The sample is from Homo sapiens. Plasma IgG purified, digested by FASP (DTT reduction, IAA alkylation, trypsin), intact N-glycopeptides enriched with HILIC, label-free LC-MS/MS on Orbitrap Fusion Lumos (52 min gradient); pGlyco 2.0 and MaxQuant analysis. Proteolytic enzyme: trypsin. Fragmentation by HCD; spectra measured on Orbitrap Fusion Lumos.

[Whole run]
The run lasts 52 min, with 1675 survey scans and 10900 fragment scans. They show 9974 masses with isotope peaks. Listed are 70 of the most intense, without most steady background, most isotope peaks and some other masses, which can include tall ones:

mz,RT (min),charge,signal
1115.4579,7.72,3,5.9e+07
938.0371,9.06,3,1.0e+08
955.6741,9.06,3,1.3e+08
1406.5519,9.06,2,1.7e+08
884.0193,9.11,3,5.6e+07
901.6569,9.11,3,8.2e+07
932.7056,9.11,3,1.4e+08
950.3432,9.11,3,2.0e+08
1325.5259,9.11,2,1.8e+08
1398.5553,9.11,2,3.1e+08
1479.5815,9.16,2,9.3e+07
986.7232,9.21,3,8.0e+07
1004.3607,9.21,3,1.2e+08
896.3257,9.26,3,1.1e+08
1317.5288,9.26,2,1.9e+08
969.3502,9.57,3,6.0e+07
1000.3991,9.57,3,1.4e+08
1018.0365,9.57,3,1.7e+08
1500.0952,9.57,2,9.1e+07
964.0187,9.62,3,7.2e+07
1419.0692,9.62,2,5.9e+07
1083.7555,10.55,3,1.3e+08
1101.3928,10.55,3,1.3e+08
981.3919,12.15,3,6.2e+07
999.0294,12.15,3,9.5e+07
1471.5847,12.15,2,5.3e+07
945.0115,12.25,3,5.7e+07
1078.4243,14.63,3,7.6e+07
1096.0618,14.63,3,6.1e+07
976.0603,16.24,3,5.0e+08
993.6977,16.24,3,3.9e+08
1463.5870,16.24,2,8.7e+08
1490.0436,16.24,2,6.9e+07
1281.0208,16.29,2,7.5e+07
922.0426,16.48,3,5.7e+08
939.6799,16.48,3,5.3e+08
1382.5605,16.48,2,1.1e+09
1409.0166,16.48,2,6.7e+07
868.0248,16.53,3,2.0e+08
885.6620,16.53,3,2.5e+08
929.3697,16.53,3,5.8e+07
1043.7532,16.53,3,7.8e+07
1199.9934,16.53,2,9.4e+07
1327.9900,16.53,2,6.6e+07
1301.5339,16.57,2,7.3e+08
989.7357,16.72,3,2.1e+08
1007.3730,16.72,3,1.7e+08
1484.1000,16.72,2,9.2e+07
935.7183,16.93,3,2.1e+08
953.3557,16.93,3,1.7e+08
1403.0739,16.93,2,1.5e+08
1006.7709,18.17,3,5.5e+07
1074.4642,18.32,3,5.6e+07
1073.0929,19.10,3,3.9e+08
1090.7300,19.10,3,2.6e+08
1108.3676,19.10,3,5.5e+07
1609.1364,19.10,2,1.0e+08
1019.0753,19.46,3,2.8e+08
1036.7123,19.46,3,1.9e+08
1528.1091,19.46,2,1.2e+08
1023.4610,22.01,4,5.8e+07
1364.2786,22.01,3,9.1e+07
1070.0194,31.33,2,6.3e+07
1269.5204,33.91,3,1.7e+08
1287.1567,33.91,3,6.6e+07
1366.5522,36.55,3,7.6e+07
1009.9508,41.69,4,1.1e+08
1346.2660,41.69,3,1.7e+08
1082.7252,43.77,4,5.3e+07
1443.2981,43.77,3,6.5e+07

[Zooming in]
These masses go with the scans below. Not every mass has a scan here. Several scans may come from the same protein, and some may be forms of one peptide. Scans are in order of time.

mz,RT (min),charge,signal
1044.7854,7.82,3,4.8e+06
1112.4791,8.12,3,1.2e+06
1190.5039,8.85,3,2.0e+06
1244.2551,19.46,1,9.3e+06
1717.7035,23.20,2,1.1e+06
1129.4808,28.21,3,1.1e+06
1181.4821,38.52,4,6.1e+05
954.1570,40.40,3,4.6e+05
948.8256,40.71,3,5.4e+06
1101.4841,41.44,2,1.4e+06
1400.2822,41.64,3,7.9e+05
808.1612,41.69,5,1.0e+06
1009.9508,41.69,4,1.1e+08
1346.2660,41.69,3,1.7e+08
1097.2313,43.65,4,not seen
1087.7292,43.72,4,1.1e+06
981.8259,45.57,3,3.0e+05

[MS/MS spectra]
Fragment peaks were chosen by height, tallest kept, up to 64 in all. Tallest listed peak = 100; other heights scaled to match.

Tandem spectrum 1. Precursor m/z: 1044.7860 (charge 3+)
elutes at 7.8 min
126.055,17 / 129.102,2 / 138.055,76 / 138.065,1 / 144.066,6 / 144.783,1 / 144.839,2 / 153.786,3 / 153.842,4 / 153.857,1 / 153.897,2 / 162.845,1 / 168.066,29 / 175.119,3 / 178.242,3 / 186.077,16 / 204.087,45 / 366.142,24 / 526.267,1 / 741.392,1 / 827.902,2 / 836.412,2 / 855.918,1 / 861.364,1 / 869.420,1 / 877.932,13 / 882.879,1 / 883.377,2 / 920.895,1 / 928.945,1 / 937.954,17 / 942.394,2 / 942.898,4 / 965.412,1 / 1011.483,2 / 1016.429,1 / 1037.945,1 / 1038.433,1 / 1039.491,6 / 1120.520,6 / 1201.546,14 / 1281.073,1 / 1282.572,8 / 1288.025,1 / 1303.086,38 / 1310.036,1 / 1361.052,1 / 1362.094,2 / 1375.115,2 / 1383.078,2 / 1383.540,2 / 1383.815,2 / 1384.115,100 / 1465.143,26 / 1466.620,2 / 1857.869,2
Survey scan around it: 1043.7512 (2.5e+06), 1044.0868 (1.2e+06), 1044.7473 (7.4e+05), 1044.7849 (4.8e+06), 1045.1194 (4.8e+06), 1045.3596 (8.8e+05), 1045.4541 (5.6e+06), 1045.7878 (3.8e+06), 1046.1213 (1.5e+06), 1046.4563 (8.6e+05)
Assigned peaks: [(175.119, "y1 +R"), (526.267, "y4 +STY"), (741.392, "b6"), (138.055, "oxonium HexNAc fragment"), (144.066, "oxonium HexNAc fragment"), (168.066, "oxonium HexNAc-2H2O"), (186.077, "oxonium HexNAc-H2O"), (204.087, "oxonium HexNAc"), (366.142, "oxonium HexHexNAc"), (836.412, "Y0^2"), (937.954, "Y1^2"), (1039.491, "Y2^2"), (1120.520, "Y3^2"), (1201.546, "Y4^2"), (1282.572, "Y5^2")]
Hits:
1. TKPREEQYN(HexNAc4Hex4)STYR (90%)

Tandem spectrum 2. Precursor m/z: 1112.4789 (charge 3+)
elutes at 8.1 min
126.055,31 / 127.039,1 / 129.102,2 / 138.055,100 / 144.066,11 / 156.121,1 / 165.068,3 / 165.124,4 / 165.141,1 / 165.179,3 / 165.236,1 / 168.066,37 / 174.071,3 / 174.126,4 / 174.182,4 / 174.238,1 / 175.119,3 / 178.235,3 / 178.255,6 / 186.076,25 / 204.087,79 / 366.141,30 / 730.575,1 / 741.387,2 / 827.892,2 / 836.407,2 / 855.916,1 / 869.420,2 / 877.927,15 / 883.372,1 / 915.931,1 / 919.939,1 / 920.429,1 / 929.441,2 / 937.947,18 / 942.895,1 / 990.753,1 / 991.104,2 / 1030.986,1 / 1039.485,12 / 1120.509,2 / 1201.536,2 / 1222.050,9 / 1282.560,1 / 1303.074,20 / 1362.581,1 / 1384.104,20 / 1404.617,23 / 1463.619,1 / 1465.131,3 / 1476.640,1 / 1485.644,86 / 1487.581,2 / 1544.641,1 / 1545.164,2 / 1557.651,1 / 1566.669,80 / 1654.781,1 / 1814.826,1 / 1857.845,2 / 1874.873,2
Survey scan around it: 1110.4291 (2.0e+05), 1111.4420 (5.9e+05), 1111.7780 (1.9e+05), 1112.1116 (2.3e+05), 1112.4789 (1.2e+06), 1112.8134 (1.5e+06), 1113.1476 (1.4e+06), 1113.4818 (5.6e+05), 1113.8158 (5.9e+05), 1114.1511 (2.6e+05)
Assigned peaks: no assignments
Hits: no reliable match

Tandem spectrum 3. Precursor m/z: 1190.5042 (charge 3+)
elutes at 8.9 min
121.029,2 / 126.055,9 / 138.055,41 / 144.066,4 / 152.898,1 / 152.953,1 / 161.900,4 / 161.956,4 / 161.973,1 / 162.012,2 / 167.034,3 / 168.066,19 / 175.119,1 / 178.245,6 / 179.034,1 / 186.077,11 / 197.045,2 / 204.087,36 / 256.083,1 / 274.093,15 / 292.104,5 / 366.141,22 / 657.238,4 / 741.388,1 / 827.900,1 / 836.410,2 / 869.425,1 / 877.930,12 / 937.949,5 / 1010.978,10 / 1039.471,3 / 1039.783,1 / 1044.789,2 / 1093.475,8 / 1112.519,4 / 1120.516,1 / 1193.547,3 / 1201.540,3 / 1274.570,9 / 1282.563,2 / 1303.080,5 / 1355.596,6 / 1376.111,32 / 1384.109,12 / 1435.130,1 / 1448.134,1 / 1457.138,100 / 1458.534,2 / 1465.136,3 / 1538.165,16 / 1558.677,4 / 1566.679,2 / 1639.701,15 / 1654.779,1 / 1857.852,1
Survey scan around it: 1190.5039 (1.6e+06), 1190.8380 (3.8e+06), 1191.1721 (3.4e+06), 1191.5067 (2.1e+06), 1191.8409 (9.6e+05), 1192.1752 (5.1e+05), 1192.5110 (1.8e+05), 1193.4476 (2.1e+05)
Assigned peaks: no assignments
Hits: unidentified

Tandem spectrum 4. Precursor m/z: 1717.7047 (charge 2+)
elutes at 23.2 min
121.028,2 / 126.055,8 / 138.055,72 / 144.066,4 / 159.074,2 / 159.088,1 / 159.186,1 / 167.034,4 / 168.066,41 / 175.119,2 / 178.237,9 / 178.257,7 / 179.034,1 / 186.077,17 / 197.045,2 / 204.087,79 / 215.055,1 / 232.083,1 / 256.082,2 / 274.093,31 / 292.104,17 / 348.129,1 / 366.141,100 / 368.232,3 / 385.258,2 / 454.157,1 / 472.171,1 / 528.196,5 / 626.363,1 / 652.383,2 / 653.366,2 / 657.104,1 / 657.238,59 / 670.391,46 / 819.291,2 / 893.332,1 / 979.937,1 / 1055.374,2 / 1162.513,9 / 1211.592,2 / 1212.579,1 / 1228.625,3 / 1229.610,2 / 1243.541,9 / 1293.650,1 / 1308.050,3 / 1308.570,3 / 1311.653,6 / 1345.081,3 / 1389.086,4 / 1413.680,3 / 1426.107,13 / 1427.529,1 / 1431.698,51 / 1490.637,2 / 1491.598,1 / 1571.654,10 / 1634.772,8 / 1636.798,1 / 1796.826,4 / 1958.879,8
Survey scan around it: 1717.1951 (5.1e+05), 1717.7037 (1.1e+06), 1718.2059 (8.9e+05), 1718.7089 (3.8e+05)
Assigned peaks: [(175.119, "y1 +R"), (385.258, "y3 +PL"), (670.391, "y6 +PTS"), (368.232, "y3-NH3"), (652.383, "y6-H2O"), (653.366, "y6-NH3"), (138.055, "oxonium HexNAc fragment"), (144.066, "oxonium HexNAc fragment"), (168.066, "oxonium HexNAc-2H2O"), (186.077, "oxonium HexNAc-H2O"), (204.087, "oxonium HexNAc"), (274.093, "oxonium NeuAc-H2O"), (292.104, "oxonium NeuAc"), (366.141, "oxonium HexHexNAc"), (528.196, "oxonium Hex2HexNAc"), (657.238, "oxonium HexHexNAcNeuAc"), (979.937, "Y4^2"), (1228.625, "Y0"), (1431.698, "Y1"), (1634.772, "Y2"), (1796.826, "Y3"), (1958.879, "Y4")]
Hits:
1. EN(HexNAc4Hex5NeuAc2)ISDPTSPLR via the M+1 peak (90%)

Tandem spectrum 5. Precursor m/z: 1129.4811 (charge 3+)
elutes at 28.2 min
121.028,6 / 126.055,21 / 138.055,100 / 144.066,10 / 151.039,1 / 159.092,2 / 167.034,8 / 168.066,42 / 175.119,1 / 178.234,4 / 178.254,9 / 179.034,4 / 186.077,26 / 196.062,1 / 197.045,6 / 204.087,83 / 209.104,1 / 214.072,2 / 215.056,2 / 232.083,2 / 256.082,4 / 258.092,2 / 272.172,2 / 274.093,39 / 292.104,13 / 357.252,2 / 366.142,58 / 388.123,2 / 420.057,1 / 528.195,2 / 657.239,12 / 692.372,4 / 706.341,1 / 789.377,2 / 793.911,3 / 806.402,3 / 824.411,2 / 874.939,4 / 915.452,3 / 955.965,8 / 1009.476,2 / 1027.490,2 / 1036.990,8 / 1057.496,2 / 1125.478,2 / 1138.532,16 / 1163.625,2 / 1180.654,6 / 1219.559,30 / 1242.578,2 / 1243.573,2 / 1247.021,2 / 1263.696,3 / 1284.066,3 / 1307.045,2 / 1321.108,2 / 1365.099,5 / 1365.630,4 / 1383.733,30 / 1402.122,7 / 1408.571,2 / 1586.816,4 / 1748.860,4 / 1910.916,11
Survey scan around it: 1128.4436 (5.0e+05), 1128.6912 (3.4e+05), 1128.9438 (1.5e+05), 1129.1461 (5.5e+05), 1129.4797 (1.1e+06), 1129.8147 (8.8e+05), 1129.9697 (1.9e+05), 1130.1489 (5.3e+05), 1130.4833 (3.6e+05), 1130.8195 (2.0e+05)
Assigned peaks: [(357.252, "y3 +PLK"), (209.104, "b2 +HA"), (824.411, "b7"), (706.341, "b6-NH3"), (806.402, "b7-H2O"), (138.055, "oxonium HexNAc fragment"), (144.066, "oxonium HexNAc fragment"), (168.066, "oxonium HexNAc-2H2O"), (186.077, "oxonium HexNAc-H2O"), (204.087, "oxonium HexNAc"), (274.093, "oxonium NeuAc-H2O"), (292.104, "oxonium NeuAc"), (366.142, "oxonium HexHexNAc"), (528.195, "oxonium Hex2HexNAc"), (657.239, "oxonium HexHexNAcNeuAc"), (692.372, "Y1^2"), (793.911, "Y2^2"), (874.939, "Y3^2"), (955.965, "Y4^2"), (1036.990, "Y5^2"), (1180.654, "Y0"), (1383.733, "Y1"), (1586.816, "Y2"), (1748.860, "Y3"), (1910.916, "Y4"), (159.092, "immonium W")]
Hits:
1. HAN(HexNAc4Hex5NeuAc2)WTLTPLK via the M+1 peak (90%)

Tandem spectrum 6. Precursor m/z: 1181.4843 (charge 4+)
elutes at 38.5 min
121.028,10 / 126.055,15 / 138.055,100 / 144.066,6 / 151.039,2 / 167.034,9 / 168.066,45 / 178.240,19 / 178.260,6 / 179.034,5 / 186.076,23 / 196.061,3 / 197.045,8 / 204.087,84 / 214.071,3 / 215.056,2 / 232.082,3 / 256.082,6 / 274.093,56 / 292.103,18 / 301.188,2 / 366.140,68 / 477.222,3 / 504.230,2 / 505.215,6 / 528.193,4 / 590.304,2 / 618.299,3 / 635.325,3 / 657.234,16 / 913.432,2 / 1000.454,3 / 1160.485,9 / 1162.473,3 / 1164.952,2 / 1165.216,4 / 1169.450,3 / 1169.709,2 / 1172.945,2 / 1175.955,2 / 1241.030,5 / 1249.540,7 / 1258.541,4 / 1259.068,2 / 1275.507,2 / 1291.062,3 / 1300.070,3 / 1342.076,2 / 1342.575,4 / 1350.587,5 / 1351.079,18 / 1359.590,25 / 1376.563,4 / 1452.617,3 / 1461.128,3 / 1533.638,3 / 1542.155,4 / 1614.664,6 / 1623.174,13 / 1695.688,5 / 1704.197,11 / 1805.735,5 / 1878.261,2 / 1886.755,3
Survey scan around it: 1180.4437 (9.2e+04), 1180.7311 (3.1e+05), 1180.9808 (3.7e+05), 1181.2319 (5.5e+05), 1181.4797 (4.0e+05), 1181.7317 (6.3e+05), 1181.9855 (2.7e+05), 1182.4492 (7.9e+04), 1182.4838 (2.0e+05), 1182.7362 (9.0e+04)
Assigned peaks: [(913.432, "y7"), (1000.454, "y8 +S"), (1160.485, "y9 +C(cam)"), (1275.507, "y10 +D"), (1376.563, "y11 +T"), (635.325, "b5"), (504.230, "b4-H2O"), (505.215, "b4-NH3"), (618.299, "b5-NH3"), (1162.473, "b20-NH3^2"), (138.055, "oxonium HexNAc fragment"), (144.066, "oxonium HexNAc fragment"), (168.066, "oxonium HexNAc-2H2O"), (186.076, "oxonium HexNAc-H2O"), (204.087, "oxonium HexNAc"), (274.093, "oxonium NeuAc-H2O"), (292.103, "oxonium NeuAc"), (366.140, "oxonium HexHexNAc"), (528.193, "oxonium Hex2HexNAc"), (657.234, "oxonium HexHexNAcNeuAc"), (1359.590, "Y1^2"), (1461.128, "Y2^2"), (1542.155, "Y3^2"), (1623.174, "Y4^2"), (1704.197, "Y5^2")]
Hits:
1. QQQHLFGSNVTDC(cam)SGNFC(cam)LFR plus an N-glycan near 2206 Da; its composition is open, taking the precursor as the M+2 isotope peak (90%)

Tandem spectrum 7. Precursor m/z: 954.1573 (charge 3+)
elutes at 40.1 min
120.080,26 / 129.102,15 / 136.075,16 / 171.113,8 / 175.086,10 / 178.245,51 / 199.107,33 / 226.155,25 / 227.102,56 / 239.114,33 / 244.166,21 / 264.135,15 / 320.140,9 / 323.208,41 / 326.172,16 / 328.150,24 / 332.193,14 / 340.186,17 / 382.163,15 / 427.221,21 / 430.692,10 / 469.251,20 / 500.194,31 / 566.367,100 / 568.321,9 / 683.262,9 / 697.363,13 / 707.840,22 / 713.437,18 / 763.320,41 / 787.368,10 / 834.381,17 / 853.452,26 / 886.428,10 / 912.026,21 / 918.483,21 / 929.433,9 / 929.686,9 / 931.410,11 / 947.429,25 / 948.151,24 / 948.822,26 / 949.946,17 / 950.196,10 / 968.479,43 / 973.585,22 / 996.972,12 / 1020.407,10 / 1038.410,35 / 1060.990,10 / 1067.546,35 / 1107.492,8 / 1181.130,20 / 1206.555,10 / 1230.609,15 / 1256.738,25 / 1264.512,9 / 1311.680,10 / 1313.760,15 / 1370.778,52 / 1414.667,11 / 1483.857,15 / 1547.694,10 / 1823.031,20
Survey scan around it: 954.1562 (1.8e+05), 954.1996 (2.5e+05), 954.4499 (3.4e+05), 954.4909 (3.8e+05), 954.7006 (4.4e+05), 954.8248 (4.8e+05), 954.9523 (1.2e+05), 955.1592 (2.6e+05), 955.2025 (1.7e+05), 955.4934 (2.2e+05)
Assigned peaks: [(244.166, "y2 +PK"), (566.367, "y5 +PPK"), (713.437, "y6 +F"), (973.585, "y8 +FL"), (1256.738, "y11 +PSV"), (1313.760, "y12 +G"), (1370.778, "y13 +G"), (1483.857, "y14 +L"), (1823.031, "y17 +PEL"), (912.026, "y17^2"), (1181.130, "y22^2"), (1311.680, "y24^2 +TC(cam)"), (239.114, "b2 +TH"), (500.194, "b4 +TC(cam)"), (1038.410, "b9"), (1264.512, "b11 +PE"), (1547.694, "b14 +LLG"), (129.102, "y1-H2O"), (226.155, "y2-H2O"), (1020.407, "b9-H2O"), (948.151, "p-H2O^3"), (323.208, "internal-PPK"), (340.186, "internal-PEL"), (120.080, "immonium F")]
Hits:
1. THTC(cam)PP(ox)C(cam)PAPELLGGPSVFLFPPKPK (15%)
2. THTC(cam)PPC(cam)P(ox)APELLGGPSVFLFPPKPK (15%)
3. THTC(cam)P(ox)PC(cam)PAPELLGGPSVFLFPPKPK (15%)

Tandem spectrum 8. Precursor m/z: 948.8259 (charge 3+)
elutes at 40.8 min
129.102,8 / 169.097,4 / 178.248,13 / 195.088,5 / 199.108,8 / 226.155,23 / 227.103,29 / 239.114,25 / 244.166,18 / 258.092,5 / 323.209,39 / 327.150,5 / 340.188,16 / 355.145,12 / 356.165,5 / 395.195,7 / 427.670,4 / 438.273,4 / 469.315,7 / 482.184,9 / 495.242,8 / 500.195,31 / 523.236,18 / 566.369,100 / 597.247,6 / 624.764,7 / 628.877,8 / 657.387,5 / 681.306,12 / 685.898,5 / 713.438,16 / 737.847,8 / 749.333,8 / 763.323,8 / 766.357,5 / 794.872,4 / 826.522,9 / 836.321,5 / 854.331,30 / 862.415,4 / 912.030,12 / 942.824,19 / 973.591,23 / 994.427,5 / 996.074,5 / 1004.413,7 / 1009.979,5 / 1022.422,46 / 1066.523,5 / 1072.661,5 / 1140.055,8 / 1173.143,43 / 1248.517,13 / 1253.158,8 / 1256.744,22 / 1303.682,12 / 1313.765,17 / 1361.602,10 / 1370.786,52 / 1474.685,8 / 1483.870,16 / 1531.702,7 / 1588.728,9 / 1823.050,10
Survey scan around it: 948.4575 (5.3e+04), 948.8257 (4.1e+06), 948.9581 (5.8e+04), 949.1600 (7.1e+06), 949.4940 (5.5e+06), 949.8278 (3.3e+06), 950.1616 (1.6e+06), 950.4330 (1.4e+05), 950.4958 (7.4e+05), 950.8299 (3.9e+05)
Assigned peaks: [(244.166, "y2 +PK"), (469.315, "y4 +PK"), (566.369, "y5 +P"), (713.438, "y6 +F"), (826.522, "y7 +L"), (973.591, "y8 +F"), (1072.661, "y9 +V"), (1256.744, "y11 +PS"), (628.877, "y11^2"), (1313.765, "y12 +G"), (657.387, "y12^2"), (1370.786, "y13 +G"), (685.898, "y13^2"), (1483.870, "y14 +L"), (1823.050, "y17 +PEL"), (912.030, "y17^2"), (996.074, "y19^2 +PA"), (1173.143, "y22^2 +PPC(cam)"), (1253.158, "y23^2 +C(cam)"), (1303.682, "y24^2 +T"), (239.114, "b2 +TH"), (500.195, "b4 +TC(cam)"), (597.247, "b5 +P"), (854.331, "b7 +PC(cam)"), (427.670, "b7^2"), (1022.422, "b9 +PA"), (1248.517, "b11 +PE"), (624.764, "b11^2"), (1361.602, "b12 +L"), (681.306, "b12^2"), (1474.685, "b13 +L"), (737.847, "b13^2"), (1531.702, "b14 +G"), (766.357, "b14^2"), (1588.728, "b15 +G"), (794.872, "b15^2"), (1009.979, "b19^2"), (1066.523, "b20^2 +L"), (1140.055, "b21^2 +F"), (129.102, "y1-H2O"), (226.155, "y2-H2O"), (482.184, "b4-H2O"), (836.321, "b7-H2O"), (1004.413, "b9-H2O"), (994.427, "a9"), (942.824, "p-H2O^3"), (169.097, "internal-PA"), (199.108, "internal-PE-CO"), (227.103, "internal-PE"), (258.092, "internal-C(cam)P"), (323.209, "internal-PPK"), (340.188, "internal-PEL"), (355.145, "internal-C(cam)PP"), (395.195, "internal-PAPE"), (523.236, "internal-PPC(cam)PA")]
Hits:
1. THTC(cam)PPC(cam)PAPELLGGPSVFLFPPKPK (99%)

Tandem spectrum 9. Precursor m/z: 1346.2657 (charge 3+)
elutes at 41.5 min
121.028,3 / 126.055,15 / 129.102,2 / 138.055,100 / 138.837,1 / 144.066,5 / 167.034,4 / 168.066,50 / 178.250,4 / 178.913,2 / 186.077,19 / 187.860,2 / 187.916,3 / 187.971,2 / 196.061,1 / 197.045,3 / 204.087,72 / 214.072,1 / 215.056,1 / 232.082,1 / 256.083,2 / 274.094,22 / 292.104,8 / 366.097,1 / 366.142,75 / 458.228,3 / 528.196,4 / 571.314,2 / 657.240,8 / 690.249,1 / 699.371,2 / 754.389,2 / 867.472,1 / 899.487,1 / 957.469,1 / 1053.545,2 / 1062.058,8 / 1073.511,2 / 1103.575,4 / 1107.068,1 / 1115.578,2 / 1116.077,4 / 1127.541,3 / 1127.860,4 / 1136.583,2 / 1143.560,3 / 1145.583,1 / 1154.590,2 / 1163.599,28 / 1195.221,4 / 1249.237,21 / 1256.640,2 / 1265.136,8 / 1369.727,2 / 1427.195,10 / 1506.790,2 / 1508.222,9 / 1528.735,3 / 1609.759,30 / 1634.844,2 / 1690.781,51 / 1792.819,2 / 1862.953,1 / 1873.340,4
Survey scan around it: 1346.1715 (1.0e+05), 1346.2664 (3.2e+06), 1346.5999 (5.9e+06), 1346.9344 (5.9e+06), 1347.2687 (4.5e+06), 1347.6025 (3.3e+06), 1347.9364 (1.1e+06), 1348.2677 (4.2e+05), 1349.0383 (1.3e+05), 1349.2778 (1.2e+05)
Assigned peaks: [(754.389, "y6"), (867.472, "y7 +L"), (458.228, "b4"), (571.314, "b5 +L"), (699.371, "b6 +Q"), (899.487, "b8 +SL"), (1143.560, "b10 +ED"), (1256.640, "b11 +I"), (1369.727, "b12 +L"), (1506.790, "b13 +H"), (1634.844, "b14 +Q"), (1862.953, "b16 +VE"), (129.102, "y1-H2O"), (138.055, "oxonium HexNAc fragment"), (144.066, "oxonium HexNAc fragment"), (168.066, "oxonium HexNAc-2H2O"), (186.077, "oxonium HexNAc-H2O"), (204.087, "oxonium HexNAc"), (274.094, "oxonium NeuAc-H2O"), (292.104, "oxonium NeuAc"), (366.142, "oxonium HexHexNAc"), (528.196, "oxonium Hex2HexNAc"), (657.240, "oxonium HexHexNAcNeuAc"), (1062.058, "Y0^2"), (1163.599, "Y1^2"), (1265.136, "Y2^2"), (1427.195, "Y4^2"), (1508.222, "Y5^2")]
Hits:
1. VDKDLQSLEDILHQVEN(HexNAc4Hex5NeuAc1)K (90%)

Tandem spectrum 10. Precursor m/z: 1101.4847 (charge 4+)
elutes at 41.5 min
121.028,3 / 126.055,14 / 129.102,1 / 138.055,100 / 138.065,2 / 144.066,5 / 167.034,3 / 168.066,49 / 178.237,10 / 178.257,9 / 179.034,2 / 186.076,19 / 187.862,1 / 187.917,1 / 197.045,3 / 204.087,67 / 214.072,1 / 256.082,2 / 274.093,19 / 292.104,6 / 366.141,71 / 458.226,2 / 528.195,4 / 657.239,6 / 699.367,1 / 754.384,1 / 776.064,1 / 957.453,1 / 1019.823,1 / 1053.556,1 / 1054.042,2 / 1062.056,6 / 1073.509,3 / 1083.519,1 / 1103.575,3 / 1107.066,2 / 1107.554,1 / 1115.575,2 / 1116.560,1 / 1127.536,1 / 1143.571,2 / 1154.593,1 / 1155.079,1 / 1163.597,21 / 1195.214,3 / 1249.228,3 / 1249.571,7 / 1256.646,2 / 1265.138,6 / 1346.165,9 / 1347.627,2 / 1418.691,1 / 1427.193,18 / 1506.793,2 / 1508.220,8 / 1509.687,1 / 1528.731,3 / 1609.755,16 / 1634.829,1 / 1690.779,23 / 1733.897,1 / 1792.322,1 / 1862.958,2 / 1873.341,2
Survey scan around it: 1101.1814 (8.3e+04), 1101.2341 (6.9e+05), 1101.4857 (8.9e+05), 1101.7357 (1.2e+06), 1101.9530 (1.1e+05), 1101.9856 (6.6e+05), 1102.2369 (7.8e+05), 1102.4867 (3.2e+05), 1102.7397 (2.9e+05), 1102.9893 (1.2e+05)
Assigned peaks: [(754.384, "y6"), (458.226, "b4"), (699.367, "b6 +LQ"), (1143.571, "b10"), (1256.646, "b11 +I"), (1506.793, "b13 +LH"), (1634.829, "b14 +Q"), (1733.897, "b15 +V"), (1862.958, "b16 +E"), (129.102, "y1-H2O"), (138.055, "oxonium HexNAc fragment"), (144.066, "oxonium HexNAc fragment"), (168.066, "oxonium HexNAc-2H2O"), (186.076, "oxonium HexNAc-H2O"), (204.087, "oxonium HexNAc"), (274.093, "oxonium NeuAc-H2O"), (292.104, "oxonium NeuAc"), (366.141, "oxonium HexHexNAc"), (528.195, "oxonium Hex2HexNAc"), (657.239, "oxonium HexHexNAcNeuAc"), (776.064, "Y1^3"), (1062.056, "Y0^2"), (1163.597, "Y1^2"), (1265.138, "Y2^2"), (1346.165, "Y3^2"), (1427.193, "Y4^2"), (1508.220, "Y5^2")]
Hits:
1. VDKDLQSLEDILHQVEN(HexNAc5Hex6NeuAc1)K via the M+1 peak (90%)

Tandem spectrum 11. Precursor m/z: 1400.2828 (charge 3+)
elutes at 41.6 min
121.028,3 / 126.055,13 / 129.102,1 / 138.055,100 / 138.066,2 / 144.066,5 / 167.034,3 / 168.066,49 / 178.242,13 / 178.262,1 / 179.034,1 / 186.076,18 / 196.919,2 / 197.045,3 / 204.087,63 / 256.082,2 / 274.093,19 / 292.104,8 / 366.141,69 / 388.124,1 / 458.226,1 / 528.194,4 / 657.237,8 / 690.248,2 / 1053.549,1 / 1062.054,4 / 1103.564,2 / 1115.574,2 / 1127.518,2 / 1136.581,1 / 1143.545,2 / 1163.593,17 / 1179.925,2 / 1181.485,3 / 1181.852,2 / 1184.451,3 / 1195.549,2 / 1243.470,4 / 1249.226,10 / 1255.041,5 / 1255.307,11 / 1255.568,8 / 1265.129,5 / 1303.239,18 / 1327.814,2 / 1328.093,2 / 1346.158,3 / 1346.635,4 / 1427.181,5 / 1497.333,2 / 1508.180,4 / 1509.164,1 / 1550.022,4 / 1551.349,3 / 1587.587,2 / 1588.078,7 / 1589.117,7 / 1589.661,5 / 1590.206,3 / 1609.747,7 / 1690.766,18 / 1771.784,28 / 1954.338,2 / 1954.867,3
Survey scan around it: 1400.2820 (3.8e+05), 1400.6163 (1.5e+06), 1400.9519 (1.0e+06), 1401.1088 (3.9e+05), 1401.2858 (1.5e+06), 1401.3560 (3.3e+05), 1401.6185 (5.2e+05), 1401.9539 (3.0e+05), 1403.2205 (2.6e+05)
Assigned peaks: no assignments
Hits: no confident match

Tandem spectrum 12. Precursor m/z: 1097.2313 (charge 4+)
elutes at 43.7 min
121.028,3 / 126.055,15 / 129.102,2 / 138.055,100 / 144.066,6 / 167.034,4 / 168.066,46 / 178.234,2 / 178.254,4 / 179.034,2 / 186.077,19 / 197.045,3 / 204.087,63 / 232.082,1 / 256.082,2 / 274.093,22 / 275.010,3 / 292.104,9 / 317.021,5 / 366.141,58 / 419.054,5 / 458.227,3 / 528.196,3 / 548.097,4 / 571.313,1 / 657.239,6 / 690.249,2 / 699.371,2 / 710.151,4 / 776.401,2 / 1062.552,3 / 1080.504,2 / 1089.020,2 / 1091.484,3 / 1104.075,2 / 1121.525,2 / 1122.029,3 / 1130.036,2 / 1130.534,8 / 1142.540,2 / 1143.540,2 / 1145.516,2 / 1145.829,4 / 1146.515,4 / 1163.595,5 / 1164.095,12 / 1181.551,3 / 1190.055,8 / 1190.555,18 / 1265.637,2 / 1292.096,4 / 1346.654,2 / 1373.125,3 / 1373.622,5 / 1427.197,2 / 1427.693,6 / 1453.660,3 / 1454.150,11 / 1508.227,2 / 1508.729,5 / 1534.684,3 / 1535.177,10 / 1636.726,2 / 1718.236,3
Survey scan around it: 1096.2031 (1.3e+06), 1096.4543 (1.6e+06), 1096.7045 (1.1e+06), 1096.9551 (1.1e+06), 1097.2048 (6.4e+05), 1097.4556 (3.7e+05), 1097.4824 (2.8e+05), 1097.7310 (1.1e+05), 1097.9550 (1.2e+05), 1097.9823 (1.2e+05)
Assigned peaks: [(458.227, "b4"), (571.313, "b5 +L"), (699.371, "b6 +Q"), (1143.540, "b10"), (129.102, "y1-H2O"), (138.055, "oxonium HexNAc fragment"), (144.066, "oxonium HexNAc fragment"), (168.066, "oxonium HexNAc-2H2O"), (186.077, "oxonium HexNAc-H2O"), (204.087, "oxonium HexNAc"), (274.093, "oxonium NeuAc-H2O"), (292.104, "oxonium NeuAc"), (366.141, "oxonium HexHexNAc"), (528.196, "oxonium Hex2HexNAc"), (657.239, "oxonium HexHexNAcNeuAc"), (1163.595, "Y1^2"), (1427.197, "Y4^2"), (1508.227, "Y5^2"), (1164.095, "Y1^2 M+1"), (1508.729, "Y5^2 M+1")]
Hits:
1. VDKDLQSLEDILHQVENK with an N-glycan of about 2263 Da, composition not settled (90%)

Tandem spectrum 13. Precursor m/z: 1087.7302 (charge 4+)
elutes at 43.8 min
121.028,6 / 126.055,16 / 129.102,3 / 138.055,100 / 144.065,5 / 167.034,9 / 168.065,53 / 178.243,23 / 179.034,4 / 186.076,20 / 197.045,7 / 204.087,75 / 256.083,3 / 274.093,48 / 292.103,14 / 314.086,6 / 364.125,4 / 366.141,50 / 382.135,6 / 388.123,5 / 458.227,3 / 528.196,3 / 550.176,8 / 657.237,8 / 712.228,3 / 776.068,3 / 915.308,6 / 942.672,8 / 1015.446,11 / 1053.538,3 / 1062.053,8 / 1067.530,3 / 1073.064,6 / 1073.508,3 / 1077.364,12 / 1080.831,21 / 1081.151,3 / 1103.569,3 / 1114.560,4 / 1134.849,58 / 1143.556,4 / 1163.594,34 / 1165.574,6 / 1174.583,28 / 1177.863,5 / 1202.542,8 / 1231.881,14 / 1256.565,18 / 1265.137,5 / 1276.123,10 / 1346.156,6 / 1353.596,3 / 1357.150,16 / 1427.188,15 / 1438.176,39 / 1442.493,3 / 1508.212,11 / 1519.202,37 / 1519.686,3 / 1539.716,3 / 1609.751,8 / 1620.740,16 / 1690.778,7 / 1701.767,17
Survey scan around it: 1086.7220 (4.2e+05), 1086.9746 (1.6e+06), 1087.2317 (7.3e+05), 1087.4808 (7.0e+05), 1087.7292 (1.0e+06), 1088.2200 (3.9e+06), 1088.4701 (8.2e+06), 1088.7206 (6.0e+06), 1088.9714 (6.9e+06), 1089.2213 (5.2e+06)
Assigned peaks: no assignments
Hits: no peptide assigned

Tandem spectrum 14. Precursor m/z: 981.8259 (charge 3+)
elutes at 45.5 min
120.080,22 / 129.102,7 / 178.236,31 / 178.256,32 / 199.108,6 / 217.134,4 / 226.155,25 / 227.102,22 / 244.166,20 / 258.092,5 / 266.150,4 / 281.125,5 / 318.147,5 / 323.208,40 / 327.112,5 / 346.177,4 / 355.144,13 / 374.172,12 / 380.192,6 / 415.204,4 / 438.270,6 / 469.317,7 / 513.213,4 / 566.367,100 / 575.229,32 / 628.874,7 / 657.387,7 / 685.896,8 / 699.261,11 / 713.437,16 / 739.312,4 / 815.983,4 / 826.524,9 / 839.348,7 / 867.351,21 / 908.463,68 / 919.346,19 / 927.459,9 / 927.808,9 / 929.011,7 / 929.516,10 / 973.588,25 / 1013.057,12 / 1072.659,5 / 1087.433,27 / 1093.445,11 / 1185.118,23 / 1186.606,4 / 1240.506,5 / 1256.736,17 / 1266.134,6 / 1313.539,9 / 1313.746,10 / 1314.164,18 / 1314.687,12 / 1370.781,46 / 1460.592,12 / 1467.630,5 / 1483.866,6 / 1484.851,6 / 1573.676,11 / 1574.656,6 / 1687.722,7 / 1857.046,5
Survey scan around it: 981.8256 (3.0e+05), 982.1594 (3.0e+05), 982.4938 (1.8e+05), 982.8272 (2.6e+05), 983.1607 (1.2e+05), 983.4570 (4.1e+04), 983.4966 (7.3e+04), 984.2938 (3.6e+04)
Assigned peaks: [(244.166, "y2 +PK"), (469.317, "y4 +PK"), (566.367, "y5 +P"), (713.437, "y6 +F"), (826.524, "y7 +L"), (973.588, "y8 +F"), (1072.659, "y9 +V"), (1256.736, "y11 +PS"), (628.874, "y11^2"), (1313.746, "y12 +G"), (657.387, "y12^2"), (1370.781, "y13 +G"), (685.896, "y13^2"), (1483.866, "y14 +L"), (815.983, "y15^2 +F"), (1857.046, "y17 +PE"), (929.011, "y17^2"), (1013.057, "y19^2 +PA"), (1185.118, "y22^2 +PSC(cam)"), (908.463, "y25^3 +PPC(cam)"), (318.147, "b3 +YGP"), (415.204, "b4 +P"), (575.229, "b5 +C(cam)"), (919.346, "b8 +PSC(cam)"), (1087.433, "b10 +PA"), (1313.539, "b12 +PE"), (1460.592, "b13 +F"), (1573.676, "b14 +L"), (1687.722, "b16 +GG"), (129.102, "y1-H2O"), (226.155, "y2-H2O"), (199.108, "internal-PE-CO"), (227.102, "internal-PE"), (258.092, "internal-PC(cam)"), (266.150, "internal-PAP"), (323.208, "internal-PPK"), (355.144, "internal-PPC(cam)"), (374.172, "internal-PEF"), (513.213, "internal-PSC(cam)PA"), (699.261, "internal-PPC(cam)PSC(cam)"), (120.080, "immonium F"), (929.516, "y17^2 M+1")]
Hits:
1. YGPPC(cam)PSC(cam)PAPEFLGGPSVFLFPPKPK (99%)

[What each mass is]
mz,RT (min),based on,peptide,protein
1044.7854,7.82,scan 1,TKPREEQYN(HexNAc4Hex4)STYR,Immunoglobulin gamma-1 heavy chain (P0DOX5) (or a close relative)
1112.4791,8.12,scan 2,unassigned,-
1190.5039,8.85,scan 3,unassigned,-
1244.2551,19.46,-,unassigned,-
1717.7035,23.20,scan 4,EN(HexNAc4Hex5NeuAc2)ISDPTSPLR via the M+1 peak,JCHAIN
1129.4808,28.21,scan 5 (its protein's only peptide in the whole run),HAN(HexNAc4Hex5NeuAc2)WTLTPLK via the M+1 peak,PON1 (rests on one peptide)
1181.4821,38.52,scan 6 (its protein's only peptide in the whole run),"QQQHLFGSNVTDC(cam)SGNFC(cam)LFR carrying about 2206 Da of N-glycan of unsettled composition, taking the precursor as the M+2 isotope peak",TF (rests on one peptide)
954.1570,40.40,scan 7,THTC(cam)PP(ox)C(cam)PAPELLGGPSVFLFPPKPK (only a guess),"Immunoglobulin gamma-1 heavy chain (P0DOX5) (or a close relative), if the peptide is right"
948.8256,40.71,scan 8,THTC(cam)PPC(cam)PAPELLGGPSVFLFPPKPK,Immunoglobulin gamma-1 heavy chain (P0DOX5) (or a close relative)
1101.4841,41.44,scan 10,VDKDLQSLEDILHQVEN(HexNAc5Hex6NeuAc1)K via the M+1 peak,FGG
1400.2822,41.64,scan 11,unassigned,-
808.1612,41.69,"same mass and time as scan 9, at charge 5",VDKDLQSLEDILHQVEN(HexNAc4Hex5NeuAc1)K,FGG
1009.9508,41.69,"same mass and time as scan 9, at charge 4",VDKDLQSLEDILHQVEN(HexNAc4Hex5NeuAc1)K,FGG
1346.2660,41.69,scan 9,VDKDLQSLEDILHQVEN(HexNAc4Hex5NeuAc1)K,FGG
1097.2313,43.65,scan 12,"VDKDLQSLEDILHQVENK with an N-glycan of about 2263 Da, composition not settled",FGG
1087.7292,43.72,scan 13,unassigned,-
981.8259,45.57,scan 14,YGPPC(cam)PSC(cam)PAPEFLGGPSVFLFPPKPK,IGHG4

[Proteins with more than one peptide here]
- Scans 1 and 8: 2 peptides of Immunoglobulin gamma-1 heavy chain (P0DOX5). These scans cover residues 225-250 and 291-303 of its 449 residues. Each could also come from a close relative. Scan 7 may belong here too.